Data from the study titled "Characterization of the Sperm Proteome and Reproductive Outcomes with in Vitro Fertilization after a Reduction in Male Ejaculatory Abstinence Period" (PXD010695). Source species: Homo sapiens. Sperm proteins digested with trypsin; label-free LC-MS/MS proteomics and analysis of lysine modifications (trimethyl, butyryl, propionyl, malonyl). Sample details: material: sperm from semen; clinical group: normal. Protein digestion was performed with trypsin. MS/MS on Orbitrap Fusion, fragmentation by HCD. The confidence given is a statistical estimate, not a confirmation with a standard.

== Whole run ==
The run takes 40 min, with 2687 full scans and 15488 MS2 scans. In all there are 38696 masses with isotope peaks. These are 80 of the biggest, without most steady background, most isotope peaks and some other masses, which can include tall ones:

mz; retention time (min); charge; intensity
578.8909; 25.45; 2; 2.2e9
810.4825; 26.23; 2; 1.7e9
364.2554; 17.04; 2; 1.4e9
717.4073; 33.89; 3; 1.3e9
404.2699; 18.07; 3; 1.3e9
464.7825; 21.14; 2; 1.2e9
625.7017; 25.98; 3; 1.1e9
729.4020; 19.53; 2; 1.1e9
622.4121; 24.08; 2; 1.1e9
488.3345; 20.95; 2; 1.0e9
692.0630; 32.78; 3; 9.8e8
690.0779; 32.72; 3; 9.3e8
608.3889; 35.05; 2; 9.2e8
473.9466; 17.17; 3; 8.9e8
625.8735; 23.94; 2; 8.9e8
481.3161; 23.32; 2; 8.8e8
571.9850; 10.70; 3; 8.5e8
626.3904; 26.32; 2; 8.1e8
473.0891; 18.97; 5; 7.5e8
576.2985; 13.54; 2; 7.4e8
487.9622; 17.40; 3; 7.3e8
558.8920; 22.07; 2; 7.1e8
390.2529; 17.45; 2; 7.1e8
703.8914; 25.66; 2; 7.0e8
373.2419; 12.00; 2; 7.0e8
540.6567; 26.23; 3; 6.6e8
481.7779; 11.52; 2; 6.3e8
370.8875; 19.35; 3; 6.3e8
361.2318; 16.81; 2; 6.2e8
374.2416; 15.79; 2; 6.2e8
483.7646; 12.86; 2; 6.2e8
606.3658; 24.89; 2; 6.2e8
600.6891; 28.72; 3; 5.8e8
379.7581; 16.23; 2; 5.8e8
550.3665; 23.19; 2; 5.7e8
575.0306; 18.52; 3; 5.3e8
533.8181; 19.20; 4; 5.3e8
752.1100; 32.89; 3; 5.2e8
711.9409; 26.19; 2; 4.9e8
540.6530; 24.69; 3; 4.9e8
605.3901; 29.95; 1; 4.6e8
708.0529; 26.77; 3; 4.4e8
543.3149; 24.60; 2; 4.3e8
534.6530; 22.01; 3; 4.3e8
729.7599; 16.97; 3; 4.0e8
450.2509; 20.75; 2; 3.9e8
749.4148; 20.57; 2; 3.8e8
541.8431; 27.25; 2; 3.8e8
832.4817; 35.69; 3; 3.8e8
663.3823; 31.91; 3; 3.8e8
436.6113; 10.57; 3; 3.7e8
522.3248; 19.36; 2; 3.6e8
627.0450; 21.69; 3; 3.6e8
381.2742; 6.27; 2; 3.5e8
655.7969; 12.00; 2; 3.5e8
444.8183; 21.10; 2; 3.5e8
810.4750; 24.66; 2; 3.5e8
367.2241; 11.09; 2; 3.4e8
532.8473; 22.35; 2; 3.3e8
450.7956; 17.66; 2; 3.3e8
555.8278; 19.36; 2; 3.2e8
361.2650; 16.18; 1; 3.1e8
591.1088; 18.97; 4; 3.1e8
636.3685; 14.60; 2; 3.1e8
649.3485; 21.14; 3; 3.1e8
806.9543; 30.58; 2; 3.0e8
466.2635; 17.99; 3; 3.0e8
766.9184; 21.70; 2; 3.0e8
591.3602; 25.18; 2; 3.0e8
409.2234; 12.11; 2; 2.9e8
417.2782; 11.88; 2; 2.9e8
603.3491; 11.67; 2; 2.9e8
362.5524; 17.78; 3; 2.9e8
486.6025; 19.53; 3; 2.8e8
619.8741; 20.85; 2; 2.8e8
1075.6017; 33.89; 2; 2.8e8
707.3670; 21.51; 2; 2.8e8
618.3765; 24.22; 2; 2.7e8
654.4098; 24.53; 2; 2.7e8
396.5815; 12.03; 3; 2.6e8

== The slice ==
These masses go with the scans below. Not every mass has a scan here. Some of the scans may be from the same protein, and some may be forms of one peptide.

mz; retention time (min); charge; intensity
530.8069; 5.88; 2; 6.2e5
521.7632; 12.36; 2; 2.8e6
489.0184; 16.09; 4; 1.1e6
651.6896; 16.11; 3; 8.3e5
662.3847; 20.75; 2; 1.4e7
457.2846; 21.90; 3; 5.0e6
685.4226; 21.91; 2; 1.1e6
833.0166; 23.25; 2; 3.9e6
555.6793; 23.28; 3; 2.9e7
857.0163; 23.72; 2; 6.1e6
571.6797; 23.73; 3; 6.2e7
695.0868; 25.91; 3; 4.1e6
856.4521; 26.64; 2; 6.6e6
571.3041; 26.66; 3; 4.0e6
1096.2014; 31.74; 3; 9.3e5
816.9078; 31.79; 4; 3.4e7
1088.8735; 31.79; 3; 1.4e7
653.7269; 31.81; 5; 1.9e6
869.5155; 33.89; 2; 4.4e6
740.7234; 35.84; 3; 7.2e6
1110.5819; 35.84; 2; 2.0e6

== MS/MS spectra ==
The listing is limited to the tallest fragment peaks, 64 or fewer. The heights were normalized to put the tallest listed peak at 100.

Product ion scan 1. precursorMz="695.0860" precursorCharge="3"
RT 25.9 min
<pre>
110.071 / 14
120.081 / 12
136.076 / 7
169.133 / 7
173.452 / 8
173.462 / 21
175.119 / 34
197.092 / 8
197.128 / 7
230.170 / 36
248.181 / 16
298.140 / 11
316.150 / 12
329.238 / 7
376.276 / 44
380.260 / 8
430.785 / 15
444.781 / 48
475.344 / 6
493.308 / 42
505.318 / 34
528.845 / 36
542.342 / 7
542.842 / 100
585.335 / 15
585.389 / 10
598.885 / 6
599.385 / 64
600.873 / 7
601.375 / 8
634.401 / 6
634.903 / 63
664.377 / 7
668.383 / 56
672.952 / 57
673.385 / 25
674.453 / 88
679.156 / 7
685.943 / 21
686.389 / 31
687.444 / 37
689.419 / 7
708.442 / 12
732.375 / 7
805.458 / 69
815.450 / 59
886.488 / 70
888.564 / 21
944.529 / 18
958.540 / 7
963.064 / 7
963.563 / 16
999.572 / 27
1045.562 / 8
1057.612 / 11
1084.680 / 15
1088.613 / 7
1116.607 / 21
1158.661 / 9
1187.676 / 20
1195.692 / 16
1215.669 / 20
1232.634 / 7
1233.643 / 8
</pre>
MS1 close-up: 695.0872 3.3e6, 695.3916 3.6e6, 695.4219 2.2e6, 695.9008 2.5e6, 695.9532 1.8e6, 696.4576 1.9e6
Peak assignments:
* 376.276 = y1+ +K[TMT6plex]
* 505.318 = y2+ +E
* 668.383 = y3+ +Y
* 815.450 = y4+ +F
* 886.488 = y5+ +A
* 999.572 = y6+ +I
* 1195.692 = y8+ +PV
* 380.260 = b3++ +[TMT6plex]-K[TMT6plex]AT
* 888.564 = b4+ +E
* 444.781 = b4++
* 493.308 = b5++ +P
* 1084.680 = b6+ +V
* 542.842 = b6++
* 599.385 = b7++ +I
* 634.903 = b8++ +A
* 708.442 = b9++ +F
* 169.133 = internal-PV-CO
* 197.128 = internal-PV
* 120.081 = Imm-F
* 136.076 = Imm-Y
* 230.170 = cleaved tag
Interpretation: [TMT6plex]-K[TMT6plex]ATEPVIAFYEK[TMT6plex] 99%
From: Adenylate kinase isoenzyme 1 (AK1, P00568)

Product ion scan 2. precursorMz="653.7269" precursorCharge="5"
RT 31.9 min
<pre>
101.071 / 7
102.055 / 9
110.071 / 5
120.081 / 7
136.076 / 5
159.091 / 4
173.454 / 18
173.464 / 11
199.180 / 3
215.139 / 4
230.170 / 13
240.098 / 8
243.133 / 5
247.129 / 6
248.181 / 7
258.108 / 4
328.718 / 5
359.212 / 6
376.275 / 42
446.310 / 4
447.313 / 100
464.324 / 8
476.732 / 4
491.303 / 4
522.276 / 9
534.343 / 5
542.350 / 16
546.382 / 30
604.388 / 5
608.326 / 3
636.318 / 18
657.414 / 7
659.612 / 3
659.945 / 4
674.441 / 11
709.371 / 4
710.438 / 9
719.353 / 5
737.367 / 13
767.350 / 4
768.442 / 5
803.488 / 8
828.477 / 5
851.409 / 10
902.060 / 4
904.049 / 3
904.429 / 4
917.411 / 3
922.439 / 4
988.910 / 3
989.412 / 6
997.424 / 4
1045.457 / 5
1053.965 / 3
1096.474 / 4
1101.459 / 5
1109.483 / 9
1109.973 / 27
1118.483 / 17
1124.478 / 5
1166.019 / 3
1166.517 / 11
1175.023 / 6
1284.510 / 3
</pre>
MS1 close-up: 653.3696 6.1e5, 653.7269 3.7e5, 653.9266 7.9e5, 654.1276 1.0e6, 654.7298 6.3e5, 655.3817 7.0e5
Peak assignments:
* 376.275 = y1+ +K[TMT6plex]
* 447.313 = y2+ +A
* 546.382 = y3+ +V
* 674.441 = y4+ +Q
* 803.488 = y5+ +E
* 359.212 = b1+ +[TMT6plex]-E
* 522.276 = b2+ +Y
* 636.318 = b3+ +N
* 737.367 = b4+ +T
* 851.409 = b5+ +N
* 917.411 = b13++
* 997.424 = b14++ +C[Carbamidomethyl]
* 1053.965 = b15++ +L
* 1118.483 = b16++ +E
* 1175.023 = b17++ +L
* 657.414 = y4-NH3+
* 719.353 = b4-H2O+
* 988.910 = b14-NH3++
* 1045.457 = b15-NH3++
* 1109.483 = b16-H2O++
* 1109.973 = b16-NH3++
* 1166.019 = b17-H2O++
* 1166.517 = b17-NH3++
* 608.326 = a3+
* 709.371 = a4+
* 215.139 = internal-LE-CO
* 240.098 = internal-EQ-H2O
* 243.133 = internal-LE
* 258.108 = internal-EQ
* 101.071 = Imm-Q
* 102.055 = Imm-E
* 110.071 = Imm-H
* 136.076 = Imm-Y
* 230.170 = cleaved tag
* 989.412 = b14-NH3++ isotope
Interpretation: [TMT6plex]-EYNTNTC[Carbamidomethyl]DQNLNHC[Carbamidomethyl]LELIEQVAK[TMT6plex] 99%
From: Mitochondria-eating protein (SPATA18, Q8TC71)

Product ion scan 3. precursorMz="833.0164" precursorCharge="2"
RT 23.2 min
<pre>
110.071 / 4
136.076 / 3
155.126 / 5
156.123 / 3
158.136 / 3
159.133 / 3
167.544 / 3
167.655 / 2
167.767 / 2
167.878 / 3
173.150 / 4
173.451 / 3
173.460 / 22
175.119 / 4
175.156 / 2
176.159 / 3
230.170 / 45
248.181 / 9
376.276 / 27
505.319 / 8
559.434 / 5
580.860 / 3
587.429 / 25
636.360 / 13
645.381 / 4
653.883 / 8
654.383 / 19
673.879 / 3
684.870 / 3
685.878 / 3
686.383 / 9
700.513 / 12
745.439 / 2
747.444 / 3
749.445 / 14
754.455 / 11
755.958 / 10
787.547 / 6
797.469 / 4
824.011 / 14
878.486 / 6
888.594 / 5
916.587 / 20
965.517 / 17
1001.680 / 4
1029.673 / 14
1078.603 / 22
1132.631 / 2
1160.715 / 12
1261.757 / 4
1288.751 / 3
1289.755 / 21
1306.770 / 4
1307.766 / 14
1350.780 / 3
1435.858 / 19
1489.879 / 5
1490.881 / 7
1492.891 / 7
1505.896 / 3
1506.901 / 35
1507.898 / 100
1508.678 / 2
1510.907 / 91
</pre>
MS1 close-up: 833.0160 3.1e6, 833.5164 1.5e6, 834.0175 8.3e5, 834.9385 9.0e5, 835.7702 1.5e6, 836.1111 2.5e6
Peak assignments:
* 376.276 = y1+ +K[TMT6plex]
* 505.319 = y2+ +E
* 636.360 = y3+ +M
* 749.445 = y4+ +I
* 878.486 = y5+ +E
* 965.517 = y6+ +S
* 1078.603 = y7+ +L
* 587.429 = b1+ +[TMT6plex]-K[TMT6plex]
* 700.513 = b2+ +L
* 787.547 = b3+ +S
* 916.587 = b4+ +E
* 1029.673 = b5+ +I
* 1160.715 = b6+ +M
* 580.860 = b6++
* 1289.755 = b7+ +E
* 645.381 = b7++
* 559.434 = a1+
* 888.594 = a4+
* 1001.680 = a5+
* 1261.757 = a7+
* 824.011 = precursor-H2O++
* 230.170 = cleaved tag
Interpretation: [TMT6plex]-K[TMT6plex]LSEIMEK[TMT6plex] 99%
From: Adenylate kinase isoenzyme 1 (AK1, P00568)

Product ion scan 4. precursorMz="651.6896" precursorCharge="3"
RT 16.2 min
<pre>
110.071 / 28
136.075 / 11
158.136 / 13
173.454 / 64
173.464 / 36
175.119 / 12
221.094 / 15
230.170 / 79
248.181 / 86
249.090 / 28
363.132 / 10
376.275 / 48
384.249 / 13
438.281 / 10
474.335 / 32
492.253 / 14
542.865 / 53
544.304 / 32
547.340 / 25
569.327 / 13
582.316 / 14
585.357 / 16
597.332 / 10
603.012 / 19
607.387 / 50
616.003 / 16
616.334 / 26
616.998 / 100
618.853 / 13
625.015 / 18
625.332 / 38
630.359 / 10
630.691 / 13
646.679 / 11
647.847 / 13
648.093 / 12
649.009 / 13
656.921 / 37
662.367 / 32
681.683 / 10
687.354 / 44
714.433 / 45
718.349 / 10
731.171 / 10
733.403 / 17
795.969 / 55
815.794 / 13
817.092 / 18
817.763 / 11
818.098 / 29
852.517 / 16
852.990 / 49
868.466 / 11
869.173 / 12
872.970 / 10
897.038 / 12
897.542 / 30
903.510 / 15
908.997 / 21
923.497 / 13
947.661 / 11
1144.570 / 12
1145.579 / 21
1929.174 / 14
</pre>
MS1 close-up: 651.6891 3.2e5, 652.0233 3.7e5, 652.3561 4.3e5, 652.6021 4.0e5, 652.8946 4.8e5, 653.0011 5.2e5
Peak assignments:
* 376.275 = y1+ +K[TMT6plex]
* 947.661 = y4+ +TIK[TMT6plex]
* 474.335 = y4++
* 542.865 = y5++ +H
* 607.387 = y6++ +E
* 656.921 = y7++ +V
* 714.433 = y8++ +D
* 795.969 = y9++ +Y
* 852.990 = y10++ +N
* 903.510 = y11++ +T
* 249.090 = b2+ +M[Oxidation]T
* 363.132 = b3+ +N
* 221.094 = a2+
* 630.359 = precursor-CH4SO+++
* 110.071 = Imm-H
* 136.075 = Imm-Y
* 230.170 = cleaved tag
* 630.691 = precursor-CH4SO+++ isotope
Interpretation: M[Oxidation]TNYDVEHTIK[TMT6plex]K[TMT6plex] 99%
From: Annexin A6 (ANXA6, P08133)

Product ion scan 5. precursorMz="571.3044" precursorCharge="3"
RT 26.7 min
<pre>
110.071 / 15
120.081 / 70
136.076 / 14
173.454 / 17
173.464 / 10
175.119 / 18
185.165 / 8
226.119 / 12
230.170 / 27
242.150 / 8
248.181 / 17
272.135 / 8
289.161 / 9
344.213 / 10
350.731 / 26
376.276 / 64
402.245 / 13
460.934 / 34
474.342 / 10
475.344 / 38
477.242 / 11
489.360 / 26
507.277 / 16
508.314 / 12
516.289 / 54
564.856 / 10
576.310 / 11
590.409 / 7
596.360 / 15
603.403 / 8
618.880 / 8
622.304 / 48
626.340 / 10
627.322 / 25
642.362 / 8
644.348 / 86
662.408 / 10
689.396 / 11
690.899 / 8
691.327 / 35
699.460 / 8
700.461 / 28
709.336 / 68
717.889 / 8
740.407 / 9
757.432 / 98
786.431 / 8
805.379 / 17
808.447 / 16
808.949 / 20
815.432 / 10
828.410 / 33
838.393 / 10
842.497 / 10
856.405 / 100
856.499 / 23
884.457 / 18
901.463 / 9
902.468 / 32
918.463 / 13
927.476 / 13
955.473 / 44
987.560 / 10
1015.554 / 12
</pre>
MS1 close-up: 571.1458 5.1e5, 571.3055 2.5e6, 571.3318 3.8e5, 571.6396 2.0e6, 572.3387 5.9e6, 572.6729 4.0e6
Peak assignments:
* 175.119 = y1+ +R
* 289.161 = y2+ +N
* 402.245 = y3+ +L
* 516.289 = y4+ +N
* 644.348 = y5+ +Q
* 757.432 = y6+ +L
* 856.499 = y7+ +V
* 344.213 = b1+ +[TMT6plex]-N
* 507.277 = b2+ +Y
* 622.304 = b3+ +N[Deamidated]
* 709.336 = b4+ +S
* 856.405 = b5+ +F
* 955.473 = b6+ +V
* 272.135 = y2-NH3+
* 627.322 = y5-NH3+
* 740.407 = y6-NH3+
* 691.327 = b4-H2O+
* 838.393 = b5-H2O+
* 828.410 = a5+
* 927.476 = a6+
* 242.150 = internal-LQ
* 120.081 = Imm-F
* 136.076 = Imm-Y
* 230.170 = cleaved tag
Interpretation: [TMT6plex]-NYN[Deamidated]SFVLQNLNR 99%
From: Calicin (CCIN, Q13939)

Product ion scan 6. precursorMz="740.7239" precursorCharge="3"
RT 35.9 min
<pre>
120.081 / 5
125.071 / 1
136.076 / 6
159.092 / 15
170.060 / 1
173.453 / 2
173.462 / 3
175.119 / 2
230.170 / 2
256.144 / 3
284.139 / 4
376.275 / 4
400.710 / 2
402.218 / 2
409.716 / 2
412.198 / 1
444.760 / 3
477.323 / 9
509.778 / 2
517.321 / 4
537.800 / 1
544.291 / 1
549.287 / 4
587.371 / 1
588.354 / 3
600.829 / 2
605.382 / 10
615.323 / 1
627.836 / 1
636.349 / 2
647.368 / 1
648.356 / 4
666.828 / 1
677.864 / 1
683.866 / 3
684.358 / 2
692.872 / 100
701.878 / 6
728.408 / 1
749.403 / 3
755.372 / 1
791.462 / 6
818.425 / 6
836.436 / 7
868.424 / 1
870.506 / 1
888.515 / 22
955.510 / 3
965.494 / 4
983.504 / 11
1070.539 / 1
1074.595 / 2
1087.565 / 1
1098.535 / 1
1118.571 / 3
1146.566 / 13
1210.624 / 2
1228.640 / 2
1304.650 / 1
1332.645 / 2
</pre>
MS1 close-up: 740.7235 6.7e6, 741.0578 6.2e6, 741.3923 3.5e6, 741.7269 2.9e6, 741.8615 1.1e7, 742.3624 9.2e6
Peak assignments:
* 376.275 = y1+ +K[TMT6plex]
* 477.323 = y2+ +T
* 605.382 = y3+ +Q
* 791.462 = y4+ +W
* 888.515 = y5+ +P
* 444.760 = y5++
* 1074.595 = y6+ +W
* 537.800 = y6++
* 692.872 = y8++ +FY
* 402.218 = b2+ +[TMT6plex]-GD
* 549.287 = b3+ +F
* 648.356 = b4+ +V
* 749.403 = b5+ +T
* 836.436 = b6+ +S
* 983.504 = b7+ +F
* 1146.566 = b8+ +Y
* 1332.645 = b9+ +W
* 587.371 = y3-H2O+
* 588.354 = y3-NH3+
* 870.506 = y5-H2O+
* 683.866 = y8-H2O++
* 684.358 = y8-NH3++
* 818.425 = b6-H2O+
* 965.494 = b7-H2O+
* 955.510 = a7+
* 1118.571 = a8+
* 1304.650 = a9+
* 256.144 = internal-WP-CO
* 284.139 = internal-WP
* 412.198 = internal-PWQ
* 120.081 = Imm-F
* 136.076 = Imm-Y
* 159.092 = Imm-W
* 230.170 = cleaved tag
Interpretation: [TMT6plex]-GDFVTSFYWPWQTK[TMT6plex] 99%
From: Prostaglandin reductase 2 (PTGR2, Q8N8N7)

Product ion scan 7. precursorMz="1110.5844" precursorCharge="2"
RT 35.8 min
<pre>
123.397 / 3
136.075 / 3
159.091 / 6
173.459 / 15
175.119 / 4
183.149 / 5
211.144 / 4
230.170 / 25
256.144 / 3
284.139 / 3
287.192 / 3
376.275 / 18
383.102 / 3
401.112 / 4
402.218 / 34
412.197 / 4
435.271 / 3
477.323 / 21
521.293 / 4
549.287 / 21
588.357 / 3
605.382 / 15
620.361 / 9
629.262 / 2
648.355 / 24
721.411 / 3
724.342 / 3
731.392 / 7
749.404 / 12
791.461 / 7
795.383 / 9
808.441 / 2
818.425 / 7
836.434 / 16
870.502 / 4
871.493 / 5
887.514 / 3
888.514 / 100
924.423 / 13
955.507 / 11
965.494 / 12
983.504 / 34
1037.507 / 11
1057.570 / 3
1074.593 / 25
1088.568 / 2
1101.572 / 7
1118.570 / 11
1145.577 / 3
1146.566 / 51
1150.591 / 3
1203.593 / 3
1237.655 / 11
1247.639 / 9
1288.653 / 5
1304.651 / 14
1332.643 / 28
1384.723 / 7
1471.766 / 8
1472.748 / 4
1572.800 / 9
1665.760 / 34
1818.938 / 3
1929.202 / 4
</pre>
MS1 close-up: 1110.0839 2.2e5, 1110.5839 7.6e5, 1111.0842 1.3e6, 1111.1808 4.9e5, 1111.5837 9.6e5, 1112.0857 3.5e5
The same neutral mass as scan 6, in a different charge state and at about the same time. Shared peaks include that scan's b8+, b9+, y1+, y2+, y3+, y4+, y5+ and y6+.
Peak assignments:
* 376.275 = y1+ +K[TMT6plex]
* 477.323 = y2+ +T
* 605.382 = y3+ +Q
* 791.461 = y4+ +W
* 888.514 = y5+ +P
* 1074.593 = y6+ +W
* 1237.655 = y7+ +Y
* 1384.723 = y8+ +F
* 1471.766 = y9+ +S
* 1572.800 = y10+ +T
* 1818.938 = y12+ +FV
* 287.192 = b1+ +[TMT6plex]-G
* 402.218 = b2+ +D
* 549.287 = b3+ +F
* 648.355 = b4+ +V
* 749.404 = b5+ +T
* 836.434 = b6+ +S
* 983.504 = b7+ +F
* 1146.566 = b8+ +Y
* 1332.643 = b9+ +W
* 588.357 = y3-NH3+
* 870.502 = y5-H2O+
* 871.493 = y5-NH3+
* 1057.570 = y6-NH3+
* 731.392 = b5-H2O+
* 818.425 = b6-H2O+
* 965.494 = b7-H2O+
* 521.293 = a3+
* 620.361 = a4+
* 721.411 = a5+
* 808.441 = a6+
* 955.507 = a7+
* 1118.570 = a8+
* 1304.651 = a9+
* 1101.572 = precursor-H2O++
* 256.144 = internal-WP-CO
* 284.139 = internal-WP
* 412.197 = internal-PWQ
* 136.075 = Imm-Y
* 159.091 = Imm-W
* 230.170 = cleaved tag
Interpretation: [TMT6plex]-GDFVTSFYWPWQTK[TMT6plex] 99%
From: Prostaglandin reductase 2 (PTGR2, Q8N8N7)

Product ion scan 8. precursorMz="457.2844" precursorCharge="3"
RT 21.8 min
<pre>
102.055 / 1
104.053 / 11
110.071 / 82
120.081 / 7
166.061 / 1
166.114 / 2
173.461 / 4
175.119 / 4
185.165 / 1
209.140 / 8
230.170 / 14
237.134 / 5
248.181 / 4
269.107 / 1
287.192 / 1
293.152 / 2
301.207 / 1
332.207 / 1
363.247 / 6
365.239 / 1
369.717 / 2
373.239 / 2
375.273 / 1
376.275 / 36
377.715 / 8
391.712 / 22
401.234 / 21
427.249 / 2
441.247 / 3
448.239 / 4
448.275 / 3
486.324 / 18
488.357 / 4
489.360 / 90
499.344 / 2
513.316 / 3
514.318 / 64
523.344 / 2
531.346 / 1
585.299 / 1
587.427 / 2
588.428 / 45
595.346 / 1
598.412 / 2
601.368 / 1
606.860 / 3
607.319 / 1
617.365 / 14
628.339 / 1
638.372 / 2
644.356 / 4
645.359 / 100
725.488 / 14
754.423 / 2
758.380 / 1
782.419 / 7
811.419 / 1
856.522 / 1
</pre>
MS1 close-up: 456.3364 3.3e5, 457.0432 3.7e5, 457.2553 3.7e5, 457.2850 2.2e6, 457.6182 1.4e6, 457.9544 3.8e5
Peak assignments:
* 376.275 = y1+ +K[TMT6plex]
* 489.360 = y2+ +L
* 588.428 = y3+ +V
* 725.488 = y4+ +H
* 363.247 = y4++
* 856.522 = y5+ +M
* 287.192 = b1+ +[TMT6plex]-G
* 401.234 = b2+ +N
* 514.318 = b3+ +L
* 645.359 = b4+ +M
* 782.419 = b5+ +H
* 391.712 = b5++
* 441.247 = b6++ +V
* 373.239 = a2+
* 486.324 = a3+
* 617.365 = a4+
* 754.423 = a5+
* 209.140 = internal-HV-CO
* 237.134 = internal-HV
* 269.107 = internal-MH
* 104.053 = Imm-M
* 110.071 = Imm-H
* 230.170 = cleaved tag
Interpretation: [TMT6plex]-GNLMHVLK[TMT6plex] 99%
From: Receptor-interacting serine/threonine-protein kinase 1 (RIPK1, Q13546)

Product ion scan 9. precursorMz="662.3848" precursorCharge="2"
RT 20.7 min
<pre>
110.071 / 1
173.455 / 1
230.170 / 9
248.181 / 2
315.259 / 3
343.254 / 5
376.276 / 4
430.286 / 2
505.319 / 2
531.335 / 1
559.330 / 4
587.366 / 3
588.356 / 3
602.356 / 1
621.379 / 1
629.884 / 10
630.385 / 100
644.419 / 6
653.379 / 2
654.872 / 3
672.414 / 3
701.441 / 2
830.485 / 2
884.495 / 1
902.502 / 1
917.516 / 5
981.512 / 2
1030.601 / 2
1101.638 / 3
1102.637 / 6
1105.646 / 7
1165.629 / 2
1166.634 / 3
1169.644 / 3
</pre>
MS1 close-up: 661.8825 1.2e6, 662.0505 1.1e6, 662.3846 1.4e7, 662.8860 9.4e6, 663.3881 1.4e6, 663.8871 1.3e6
Peak assignments:
* 376.276 = y1+ +K[TMT6plex]
* 505.319 = y2+ +E
* 981.512 = y6+
* 343.254 = b1+ +[TMT6plex]-L
* 430.286 = b2+ +S
* 559.330 = b3+ +E
* 672.414 = b4+ +I
* 588.356 = y3-CH4SO+
* 701.441 = y4-CH4SO+
* 830.485 = y5-CH4SO+
* 917.516 = y6-CH4SO+
* 884.495 = b6-CH4SO+
* 315.259 = a1+
* 531.335 = a3+
* 644.419 = a4+
* 630.385 = precursor-CH4SO++
* 653.379 = precursor-H2O++
* 230.170 = cleaved tag
Interpretation: [TMT6plex]-LSEIM[Oxidation]EK[TMT6plex] 90%
From: Adenylate kinase isoenzyme 1 (AK1, P00568)

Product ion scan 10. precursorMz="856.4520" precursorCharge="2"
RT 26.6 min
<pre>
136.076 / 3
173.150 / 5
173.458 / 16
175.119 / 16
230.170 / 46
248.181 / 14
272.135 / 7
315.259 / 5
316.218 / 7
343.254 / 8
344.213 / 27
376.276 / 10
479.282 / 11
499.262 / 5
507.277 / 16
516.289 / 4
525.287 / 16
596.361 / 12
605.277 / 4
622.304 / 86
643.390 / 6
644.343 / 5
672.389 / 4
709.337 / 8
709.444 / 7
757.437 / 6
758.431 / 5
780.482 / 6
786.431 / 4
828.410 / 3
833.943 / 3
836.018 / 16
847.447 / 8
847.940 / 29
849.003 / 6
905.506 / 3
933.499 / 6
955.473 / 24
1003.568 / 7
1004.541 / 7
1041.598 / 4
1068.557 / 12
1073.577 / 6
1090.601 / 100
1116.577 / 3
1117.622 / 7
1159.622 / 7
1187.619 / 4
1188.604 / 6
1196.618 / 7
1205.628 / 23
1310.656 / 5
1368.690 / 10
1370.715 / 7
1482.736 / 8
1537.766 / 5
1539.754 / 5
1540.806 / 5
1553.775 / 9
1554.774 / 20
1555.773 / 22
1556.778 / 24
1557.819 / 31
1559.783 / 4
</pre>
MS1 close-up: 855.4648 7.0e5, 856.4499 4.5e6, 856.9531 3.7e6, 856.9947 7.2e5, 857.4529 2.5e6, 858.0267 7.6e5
Same neutral mass as scan 5, at another charge and at about the same time. The peaks in common include scan 5's b2+, b3+, b4+, b6+, y1+, y4+, y5+ and y6+.
Peak assignments:
* 175.119 = y1+ +R
* 516.289 = y4+ +NLN
* 644.343 = y5+ +Q
* 757.437 = y6+ +L
* 1003.568 = y8+ +FV
* 1090.601 = y9+ +S
* 1205.628 = y10+ +N[Deamidated]
* 1368.690 = y11+ +Y
* 344.213 = b1+ +[TMT6plex]-N
* 507.277 = b2+ +Y
* 622.304 = b3+ +N[Deamidated]
* 709.337 = b4+ +S
* 955.473 = b6+ +FV
* 1068.557 = b7+ +L
* 1196.618 = b8+ +Q
* 1310.656 = b9+ +N
* 272.135 = y2-NH3+
* 499.262 = y4-NH3+
* 1073.577 = y9-NH3+
* 1187.619 = y10-H2O+
* 1188.604 = y10-NH3+
* 605.277 = b3-NH3+
* 316.218 = a1+
* 479.282 = a2+
* 847.447 = precursor-H2O++
* 847.940 = precursor-NH3++
* 136.076 = Imm-Y
* 230.170 = cleaved tag
Interpretation: [TMT6plex]-NYN[Deamidated]SFVLQNLNR 99%
From: Calicin (CCIN, Q13939)

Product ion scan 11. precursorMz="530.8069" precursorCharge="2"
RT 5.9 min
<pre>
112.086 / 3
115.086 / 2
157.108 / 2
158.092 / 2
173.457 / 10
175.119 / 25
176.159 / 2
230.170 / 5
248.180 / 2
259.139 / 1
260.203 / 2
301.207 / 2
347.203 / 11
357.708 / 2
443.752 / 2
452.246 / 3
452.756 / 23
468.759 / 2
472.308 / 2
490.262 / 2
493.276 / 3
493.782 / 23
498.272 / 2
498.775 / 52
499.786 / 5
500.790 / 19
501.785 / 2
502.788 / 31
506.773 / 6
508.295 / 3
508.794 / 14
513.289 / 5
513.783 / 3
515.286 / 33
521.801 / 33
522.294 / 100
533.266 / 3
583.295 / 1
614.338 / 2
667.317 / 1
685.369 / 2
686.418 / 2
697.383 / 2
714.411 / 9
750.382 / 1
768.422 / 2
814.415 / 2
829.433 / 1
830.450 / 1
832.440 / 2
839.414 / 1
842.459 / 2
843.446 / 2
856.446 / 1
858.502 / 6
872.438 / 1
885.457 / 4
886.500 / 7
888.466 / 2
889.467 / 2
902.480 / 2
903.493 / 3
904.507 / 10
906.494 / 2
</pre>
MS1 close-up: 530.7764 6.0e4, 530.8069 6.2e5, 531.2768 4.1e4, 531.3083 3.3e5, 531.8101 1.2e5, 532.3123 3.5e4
Peak assignments: no ion series assigned
Interpretation: no peptide assigned

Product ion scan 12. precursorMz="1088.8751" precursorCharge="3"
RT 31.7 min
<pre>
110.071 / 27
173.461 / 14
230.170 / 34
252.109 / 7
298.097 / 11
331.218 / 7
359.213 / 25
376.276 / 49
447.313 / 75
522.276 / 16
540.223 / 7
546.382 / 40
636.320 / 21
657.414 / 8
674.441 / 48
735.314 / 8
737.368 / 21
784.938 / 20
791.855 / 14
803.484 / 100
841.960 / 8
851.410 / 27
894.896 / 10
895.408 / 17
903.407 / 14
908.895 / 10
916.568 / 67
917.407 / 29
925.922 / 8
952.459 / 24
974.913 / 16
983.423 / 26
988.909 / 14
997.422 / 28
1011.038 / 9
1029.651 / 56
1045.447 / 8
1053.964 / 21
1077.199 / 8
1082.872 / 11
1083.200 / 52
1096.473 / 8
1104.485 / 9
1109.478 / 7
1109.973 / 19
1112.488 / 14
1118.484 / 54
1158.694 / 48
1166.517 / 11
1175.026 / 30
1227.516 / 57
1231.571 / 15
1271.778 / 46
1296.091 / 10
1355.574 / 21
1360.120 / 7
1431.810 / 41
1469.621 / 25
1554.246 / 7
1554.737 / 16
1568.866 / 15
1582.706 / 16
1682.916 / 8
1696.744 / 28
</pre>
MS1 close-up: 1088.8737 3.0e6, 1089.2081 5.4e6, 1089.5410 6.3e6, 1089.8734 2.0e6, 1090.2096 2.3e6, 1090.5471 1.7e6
Same neutral mass as scan 2, in a different charge state and at about the same time. Recurring here: scan 2's b15++, b16++, b17++, y1+, y2+, y3+, y4+ and y5+.
Peak assignments:
* 376.276 = y1+ +K[TMT6plex]
* 447.313 = y2+ +A
* 546.382 = y3+ +V
* 674.441 = y4+ +Q
* 803.484 = y5+ +E
* 916.568 = y6+ +I
* 1029.651 = y7+ +L
* 1158.694 = y8+ +E
* 1271.778 = y9+ +L
* 1431.810 = y10+ +C[Carbamidomethyl]
* 1568.866 = y11+ +H
* 784.938 = y11++
* 1682.916 = y12+ +N
* 841.960 = y12++
* 359.213 = b1+ +[TMT6plex]-E
* 522.276 = b2+ +Y
* 636.320 = b3+ +N
* 737.368 = b4+ +T
* 851.410 = b5+ +N
* 952.459 = b6+ +T
* 1112.488 = b7+ +C[Carbamidomethyl]
* 1227.516 = b8+ +D
* 1355.574 = b9+ +Q
* 1469.621 = b10+ +N
* 1582.706 = b11+ +L
* 1696.744 = b12+ +N
* 917.407 = b13++ +H
* 997.422 = b14++ +C[Carbamidomethyl]
* 1053.964 = b15++ +L
* 1118.484 = b16++ +E
* 1175.026 = b17++ +L
* 1231.571 = b18++ +I
* 1296.091 = b19++ +E
* 1360.120 = b20++ +Q
* 657.414 = y4-NH3+
* 1011.038 = y15-NH3++
* 908.895 = b13-NH3++
* 988.909 = b14-NH3++
* 1045.447 = b15-NH3++
* 1109.478 = b16-H2O++
* 1109.973 = b16-NH3++
* 1166.517 = b17-NH3++
* 331.218 = a1+
* 1082.872 = precursor-H2O+++
* 1083.200 = precursor-NH3+++
* 252.109 = internal-NH
* 298.097 = internal-HC[Carbamidomethyl]
* 540.223 = internal-HC[Carbamidomethyl]LE
* 110.071 = Imm-H
* 230.170 = cleaved tag
Interpretation: [TMT6plex]-EYNTNTC[Carbamidomethyl]DQNLNHC[Carbamidomethyl]LELIEQVAK[TMT6plex] 99%
From: Mitochondria-eating protein (SPATA18, Q8TC71)

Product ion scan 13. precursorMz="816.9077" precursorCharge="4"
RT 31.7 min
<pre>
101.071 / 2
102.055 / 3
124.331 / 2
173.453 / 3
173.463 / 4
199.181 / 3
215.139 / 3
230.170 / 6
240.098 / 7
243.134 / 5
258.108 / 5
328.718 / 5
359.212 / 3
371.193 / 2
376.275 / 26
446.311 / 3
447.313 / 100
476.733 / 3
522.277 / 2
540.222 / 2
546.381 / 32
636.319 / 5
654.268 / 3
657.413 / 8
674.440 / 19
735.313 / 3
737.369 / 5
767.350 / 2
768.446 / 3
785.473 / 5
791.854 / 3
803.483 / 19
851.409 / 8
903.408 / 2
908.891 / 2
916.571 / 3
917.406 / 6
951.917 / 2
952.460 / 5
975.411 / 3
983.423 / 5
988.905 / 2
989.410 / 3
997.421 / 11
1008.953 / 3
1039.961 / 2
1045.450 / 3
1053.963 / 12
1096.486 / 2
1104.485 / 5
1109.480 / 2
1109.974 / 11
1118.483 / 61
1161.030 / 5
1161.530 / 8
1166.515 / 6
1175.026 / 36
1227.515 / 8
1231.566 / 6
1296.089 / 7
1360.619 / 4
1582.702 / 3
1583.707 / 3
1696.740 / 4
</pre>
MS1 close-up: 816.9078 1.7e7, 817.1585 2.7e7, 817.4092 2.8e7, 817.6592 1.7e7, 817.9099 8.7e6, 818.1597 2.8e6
Same neutral mass as scan 12, in a different charge state and at about the same time. Recurring here: that scan's b18++, b19++, y1+, y2+, y3+, y4+, y5+ and y6+.
Peak assignments:
* 376.275 = y1+ +K[TMT6plex]
* 447.313 = y2+ +A
* 546.381 = y3+ +V
* 674.440 = y4+ +Q
* 803.483 = y5+ +E
* 916.571 = y6+ +I
* 359.212 = b1+ +[TMT6plex]-E
* 522.277 = b2+ +Y
* 636.319 = b3+ +N
* 737.369 = b4+ +T
* 851.409 = b5+ +N
* 952.460 = b6+ +T
* 1227.515 = b8+ +C[Carbamidomethyl]D
* 1582.702 = b11+ +QNL
* 1696.740 = b12+ +N
* 917.406 = b13++ +H
* 997.421 = b14++ +C[Carbamidomethyl]
* 1053.963 = b15++ +L
* 1118.483 = b16++ +E
* 1175.026 = b17++ +L
* 1231.566 = b18++ +I
* 1296.089 = b19++ +E
* 657.413 = y4-NH3+
* 785.473 = y5-H2O+
* 908.891 = b13-NH3++
* 988.905 = b14-NH3++
* 1045.450 = b15-NH3++
* 1109.480 = b16-H2O++
* 1109.974 = b16-NH3++
* 1166.515 = b17-NH3++
* 215.139 = internal-LE-CO
* 240.098 = internal-EQ-H2O
* 243.134 = internal-LE
* 258.108 = internal-EQ
* 371.193 = internal-IEQ
* 540.222 = internal-HC[Carbamidomethyl]LE
* 101.071 = Imm-Q
* 102.055 = Imm-E
* 230.170 = cleaved tag
* 989.410 = b14-NH3++ isotope
* 1583.707 = b11+ isotope
Interpretation: [TMT6plex]-EYNTNTC[Carbamidomethyl]DQNLNHC[Carbamidomethyl]LELIEQVAK[TMT6plex] 99%
From: Mitochondria-eating protein (SPATA18, Q8TC71)

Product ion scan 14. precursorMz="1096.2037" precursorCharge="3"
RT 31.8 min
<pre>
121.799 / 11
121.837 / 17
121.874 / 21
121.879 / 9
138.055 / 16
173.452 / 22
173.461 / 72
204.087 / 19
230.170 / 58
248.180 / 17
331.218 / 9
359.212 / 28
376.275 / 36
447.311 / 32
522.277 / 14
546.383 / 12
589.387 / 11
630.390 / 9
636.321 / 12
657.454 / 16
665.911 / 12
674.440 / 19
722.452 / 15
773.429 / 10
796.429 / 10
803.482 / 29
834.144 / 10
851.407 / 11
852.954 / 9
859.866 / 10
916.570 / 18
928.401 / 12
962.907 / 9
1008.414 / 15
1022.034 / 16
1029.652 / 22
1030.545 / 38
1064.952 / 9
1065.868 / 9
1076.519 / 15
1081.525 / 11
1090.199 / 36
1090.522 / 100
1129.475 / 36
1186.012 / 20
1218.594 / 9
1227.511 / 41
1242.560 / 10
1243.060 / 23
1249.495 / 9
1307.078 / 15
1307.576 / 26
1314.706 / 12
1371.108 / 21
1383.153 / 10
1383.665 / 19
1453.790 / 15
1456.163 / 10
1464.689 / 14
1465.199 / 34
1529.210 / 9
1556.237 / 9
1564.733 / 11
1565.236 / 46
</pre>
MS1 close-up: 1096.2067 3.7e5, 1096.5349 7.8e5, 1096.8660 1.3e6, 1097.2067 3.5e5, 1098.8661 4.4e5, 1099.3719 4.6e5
Peak assignments: no ion series assigned
Interpretation: no peptide assigned

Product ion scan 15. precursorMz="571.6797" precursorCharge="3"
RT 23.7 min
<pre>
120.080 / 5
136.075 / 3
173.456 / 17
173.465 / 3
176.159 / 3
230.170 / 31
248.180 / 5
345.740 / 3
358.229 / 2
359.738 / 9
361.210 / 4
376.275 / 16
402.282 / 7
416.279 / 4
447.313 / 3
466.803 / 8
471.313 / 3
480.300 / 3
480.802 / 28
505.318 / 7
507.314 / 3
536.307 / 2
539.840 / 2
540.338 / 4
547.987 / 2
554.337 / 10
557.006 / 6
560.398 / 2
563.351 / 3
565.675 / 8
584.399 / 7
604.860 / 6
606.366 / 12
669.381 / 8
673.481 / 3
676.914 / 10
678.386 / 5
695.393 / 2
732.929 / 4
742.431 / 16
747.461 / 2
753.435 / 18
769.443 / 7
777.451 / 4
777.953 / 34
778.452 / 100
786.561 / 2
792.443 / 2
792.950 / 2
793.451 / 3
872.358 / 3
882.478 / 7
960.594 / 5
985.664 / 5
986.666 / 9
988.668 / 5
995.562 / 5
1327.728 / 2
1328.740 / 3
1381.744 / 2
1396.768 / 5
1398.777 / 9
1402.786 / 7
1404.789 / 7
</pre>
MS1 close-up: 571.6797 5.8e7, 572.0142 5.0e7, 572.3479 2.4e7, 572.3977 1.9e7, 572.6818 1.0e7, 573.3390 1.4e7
Peak assignments:
* 376.275 = y1+ +K[TMT6plex]
* 505.318 = y2+ +E
* 606.366 = y3+ +T
* 753.435 = y4+ +F
* 882.478 = y5+ +E
* 995.562 = y6+ +L
* 676.914 = y7++ +K[TMT6plex]
* 361.210 = b1+ +[TMT6plex]-M
* 359.738 = b2++ +K[TMT6plex]
* 416.279 = b3++ +L
* 960.594 = b4+ +E
* 480.802 = b4++
* 554.337 = b5++ +F
* 604.860 = b6++ +T
* 669.381 = b7++ +E
* 565.675 = precursor-H2O+++
* 747.461 = internal-K[TMT6plex]LEF
* 120.080 = Imm-F
* 230.170 = cleaved tag
Interpretation: [TMT6plex]-MK[TMT6plex]LEFTEK[TMT6plex] 99%
From: Calicin (CCIN, Q13939)
Likely also present: [TMT6plex]-GAIILAK[TMT6plex] (2+, m/z 572.40): b2+ 358.229, y2+ 447.313, b3+ 471.313, y3+ 560.398, b4+ 584.399, y4+ 673.481, y5+ 786.561

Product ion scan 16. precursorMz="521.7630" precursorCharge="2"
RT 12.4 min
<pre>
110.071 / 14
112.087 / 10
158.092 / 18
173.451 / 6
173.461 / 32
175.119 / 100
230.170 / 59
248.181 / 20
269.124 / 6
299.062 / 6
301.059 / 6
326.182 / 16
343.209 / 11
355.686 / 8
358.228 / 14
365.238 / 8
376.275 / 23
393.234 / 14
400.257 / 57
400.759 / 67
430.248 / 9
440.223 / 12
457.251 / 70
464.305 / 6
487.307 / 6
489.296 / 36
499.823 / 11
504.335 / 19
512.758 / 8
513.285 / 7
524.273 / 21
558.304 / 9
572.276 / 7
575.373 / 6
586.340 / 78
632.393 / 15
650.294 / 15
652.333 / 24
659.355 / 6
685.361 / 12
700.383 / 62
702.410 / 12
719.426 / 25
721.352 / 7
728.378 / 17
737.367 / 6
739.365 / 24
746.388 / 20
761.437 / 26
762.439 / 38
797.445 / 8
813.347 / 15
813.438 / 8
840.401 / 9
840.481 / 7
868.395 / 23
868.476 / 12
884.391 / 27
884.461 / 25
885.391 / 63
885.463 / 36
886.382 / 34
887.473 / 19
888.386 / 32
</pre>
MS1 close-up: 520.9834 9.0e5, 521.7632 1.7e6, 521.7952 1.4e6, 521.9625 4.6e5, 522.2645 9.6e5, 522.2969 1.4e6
Peak assignments: no ion series assigned
Interpretation: unknown
Some peaks fit a peptide that may have been co-isolated: [TMT6plex]-QLDNPAR (2+, m/z 521.79): y1+ 175.119, y3+ 343.209, y4+ 457.251, y5+ 572.276, b3+ 586.340, y6+ 685.361, b4+ 700.383, b6+ 868.476

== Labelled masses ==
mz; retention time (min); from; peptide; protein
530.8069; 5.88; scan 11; unassigned; -
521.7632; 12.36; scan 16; unassigned; -
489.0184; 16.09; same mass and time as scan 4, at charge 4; M[Oxidation]TNYDVEHTIK[TMT6plex]K[TMT6plex]; ANXA6
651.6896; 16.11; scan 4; M[Oxidation]TNYDVEHTIK[TMT6plex]K[TMT6plex]; ANXA6
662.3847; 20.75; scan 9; [TMT6plex]-LSEIM[Oxidation]EK[TMT6plex]; AK1
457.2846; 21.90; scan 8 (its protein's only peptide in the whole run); [TMT6plex]-GNLMHVLK[TMT6plex]; RIPK1 (rests on one peptide)
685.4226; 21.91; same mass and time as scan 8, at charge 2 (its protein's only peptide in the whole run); [TMT6plex]-GNLMHVLK[TMT6plex]; RIPK1 (rests on one peptide)
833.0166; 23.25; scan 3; [TMT6plex]-K[TMT6plex]LSEIMEK[TMT6plex]; AK1
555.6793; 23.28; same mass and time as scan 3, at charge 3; [TMT6plex]-K[TMT6plex]LSEIMEK[TMT6plex]; AK1
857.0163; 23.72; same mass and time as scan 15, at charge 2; [TMT6plex]-MK[TMT6plex]LEFTEK[TMT6plex]; CCIN
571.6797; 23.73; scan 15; [TMT6plex]-MK[TMT6plex]LEFTEK[TMT6plex]; CCIN
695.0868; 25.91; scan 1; [TMT6plex]-K[TMT6plex]ATEPVIAFYEK[TMT6plex]; AK1
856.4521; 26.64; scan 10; [TMT6plex]-NYN[Deamidated]SFVLQNLNR; CCIN
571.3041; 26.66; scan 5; [TMT6plex]-NYN[Deamidated]SFVLQNLNR; CCIN
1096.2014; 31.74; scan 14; unassigned; -
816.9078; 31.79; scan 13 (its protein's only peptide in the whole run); [TMT6plex]-EYNTNTC[Carbamidomethyl]DQNLNHC[Carbamidomethyl]LELIEQVAK[TMT6plex]; SPATA18 (rests on one peptide)
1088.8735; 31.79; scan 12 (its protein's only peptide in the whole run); [TMT6plex]-EYNTNTC[Carbamidomethyl]DQNLNHC[Carbamidomethyl]LELIEQVAK[TMT6plex]; SPATA18 (rests on one peptide)
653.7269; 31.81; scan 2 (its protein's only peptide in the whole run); [TMT6plex]-EYNTNTC[Carbamidomethyl]DQNLNHC[Carbamidomethyl]LELIEQVAK[TMT6plex]; SPATA18 (rests on one peptide)
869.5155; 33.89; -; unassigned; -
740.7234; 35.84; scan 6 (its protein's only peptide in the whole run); [TMT6plex]-GDFVTSFYWPWQTK[TMT6plex]; PTGR2 (rests on one peptide)
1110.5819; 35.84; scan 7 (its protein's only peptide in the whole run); [TMT6plex]-GDFVTSFYWPWQTK[TMT6plex]; PTGR2 (rests on one peptide)

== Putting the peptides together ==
- Scans 1, 3 and 9: 3 peptides of Adenylate kinase isoenzyme 1 (AK1, P00568). These scans cover residues 56-63 and 155-166 of its 194 residues.
- Scans 5, 10 and 15: 2 peptides of Calicin (CCIN, Q13939). These scans cover residues 1-20 of its 588 residues.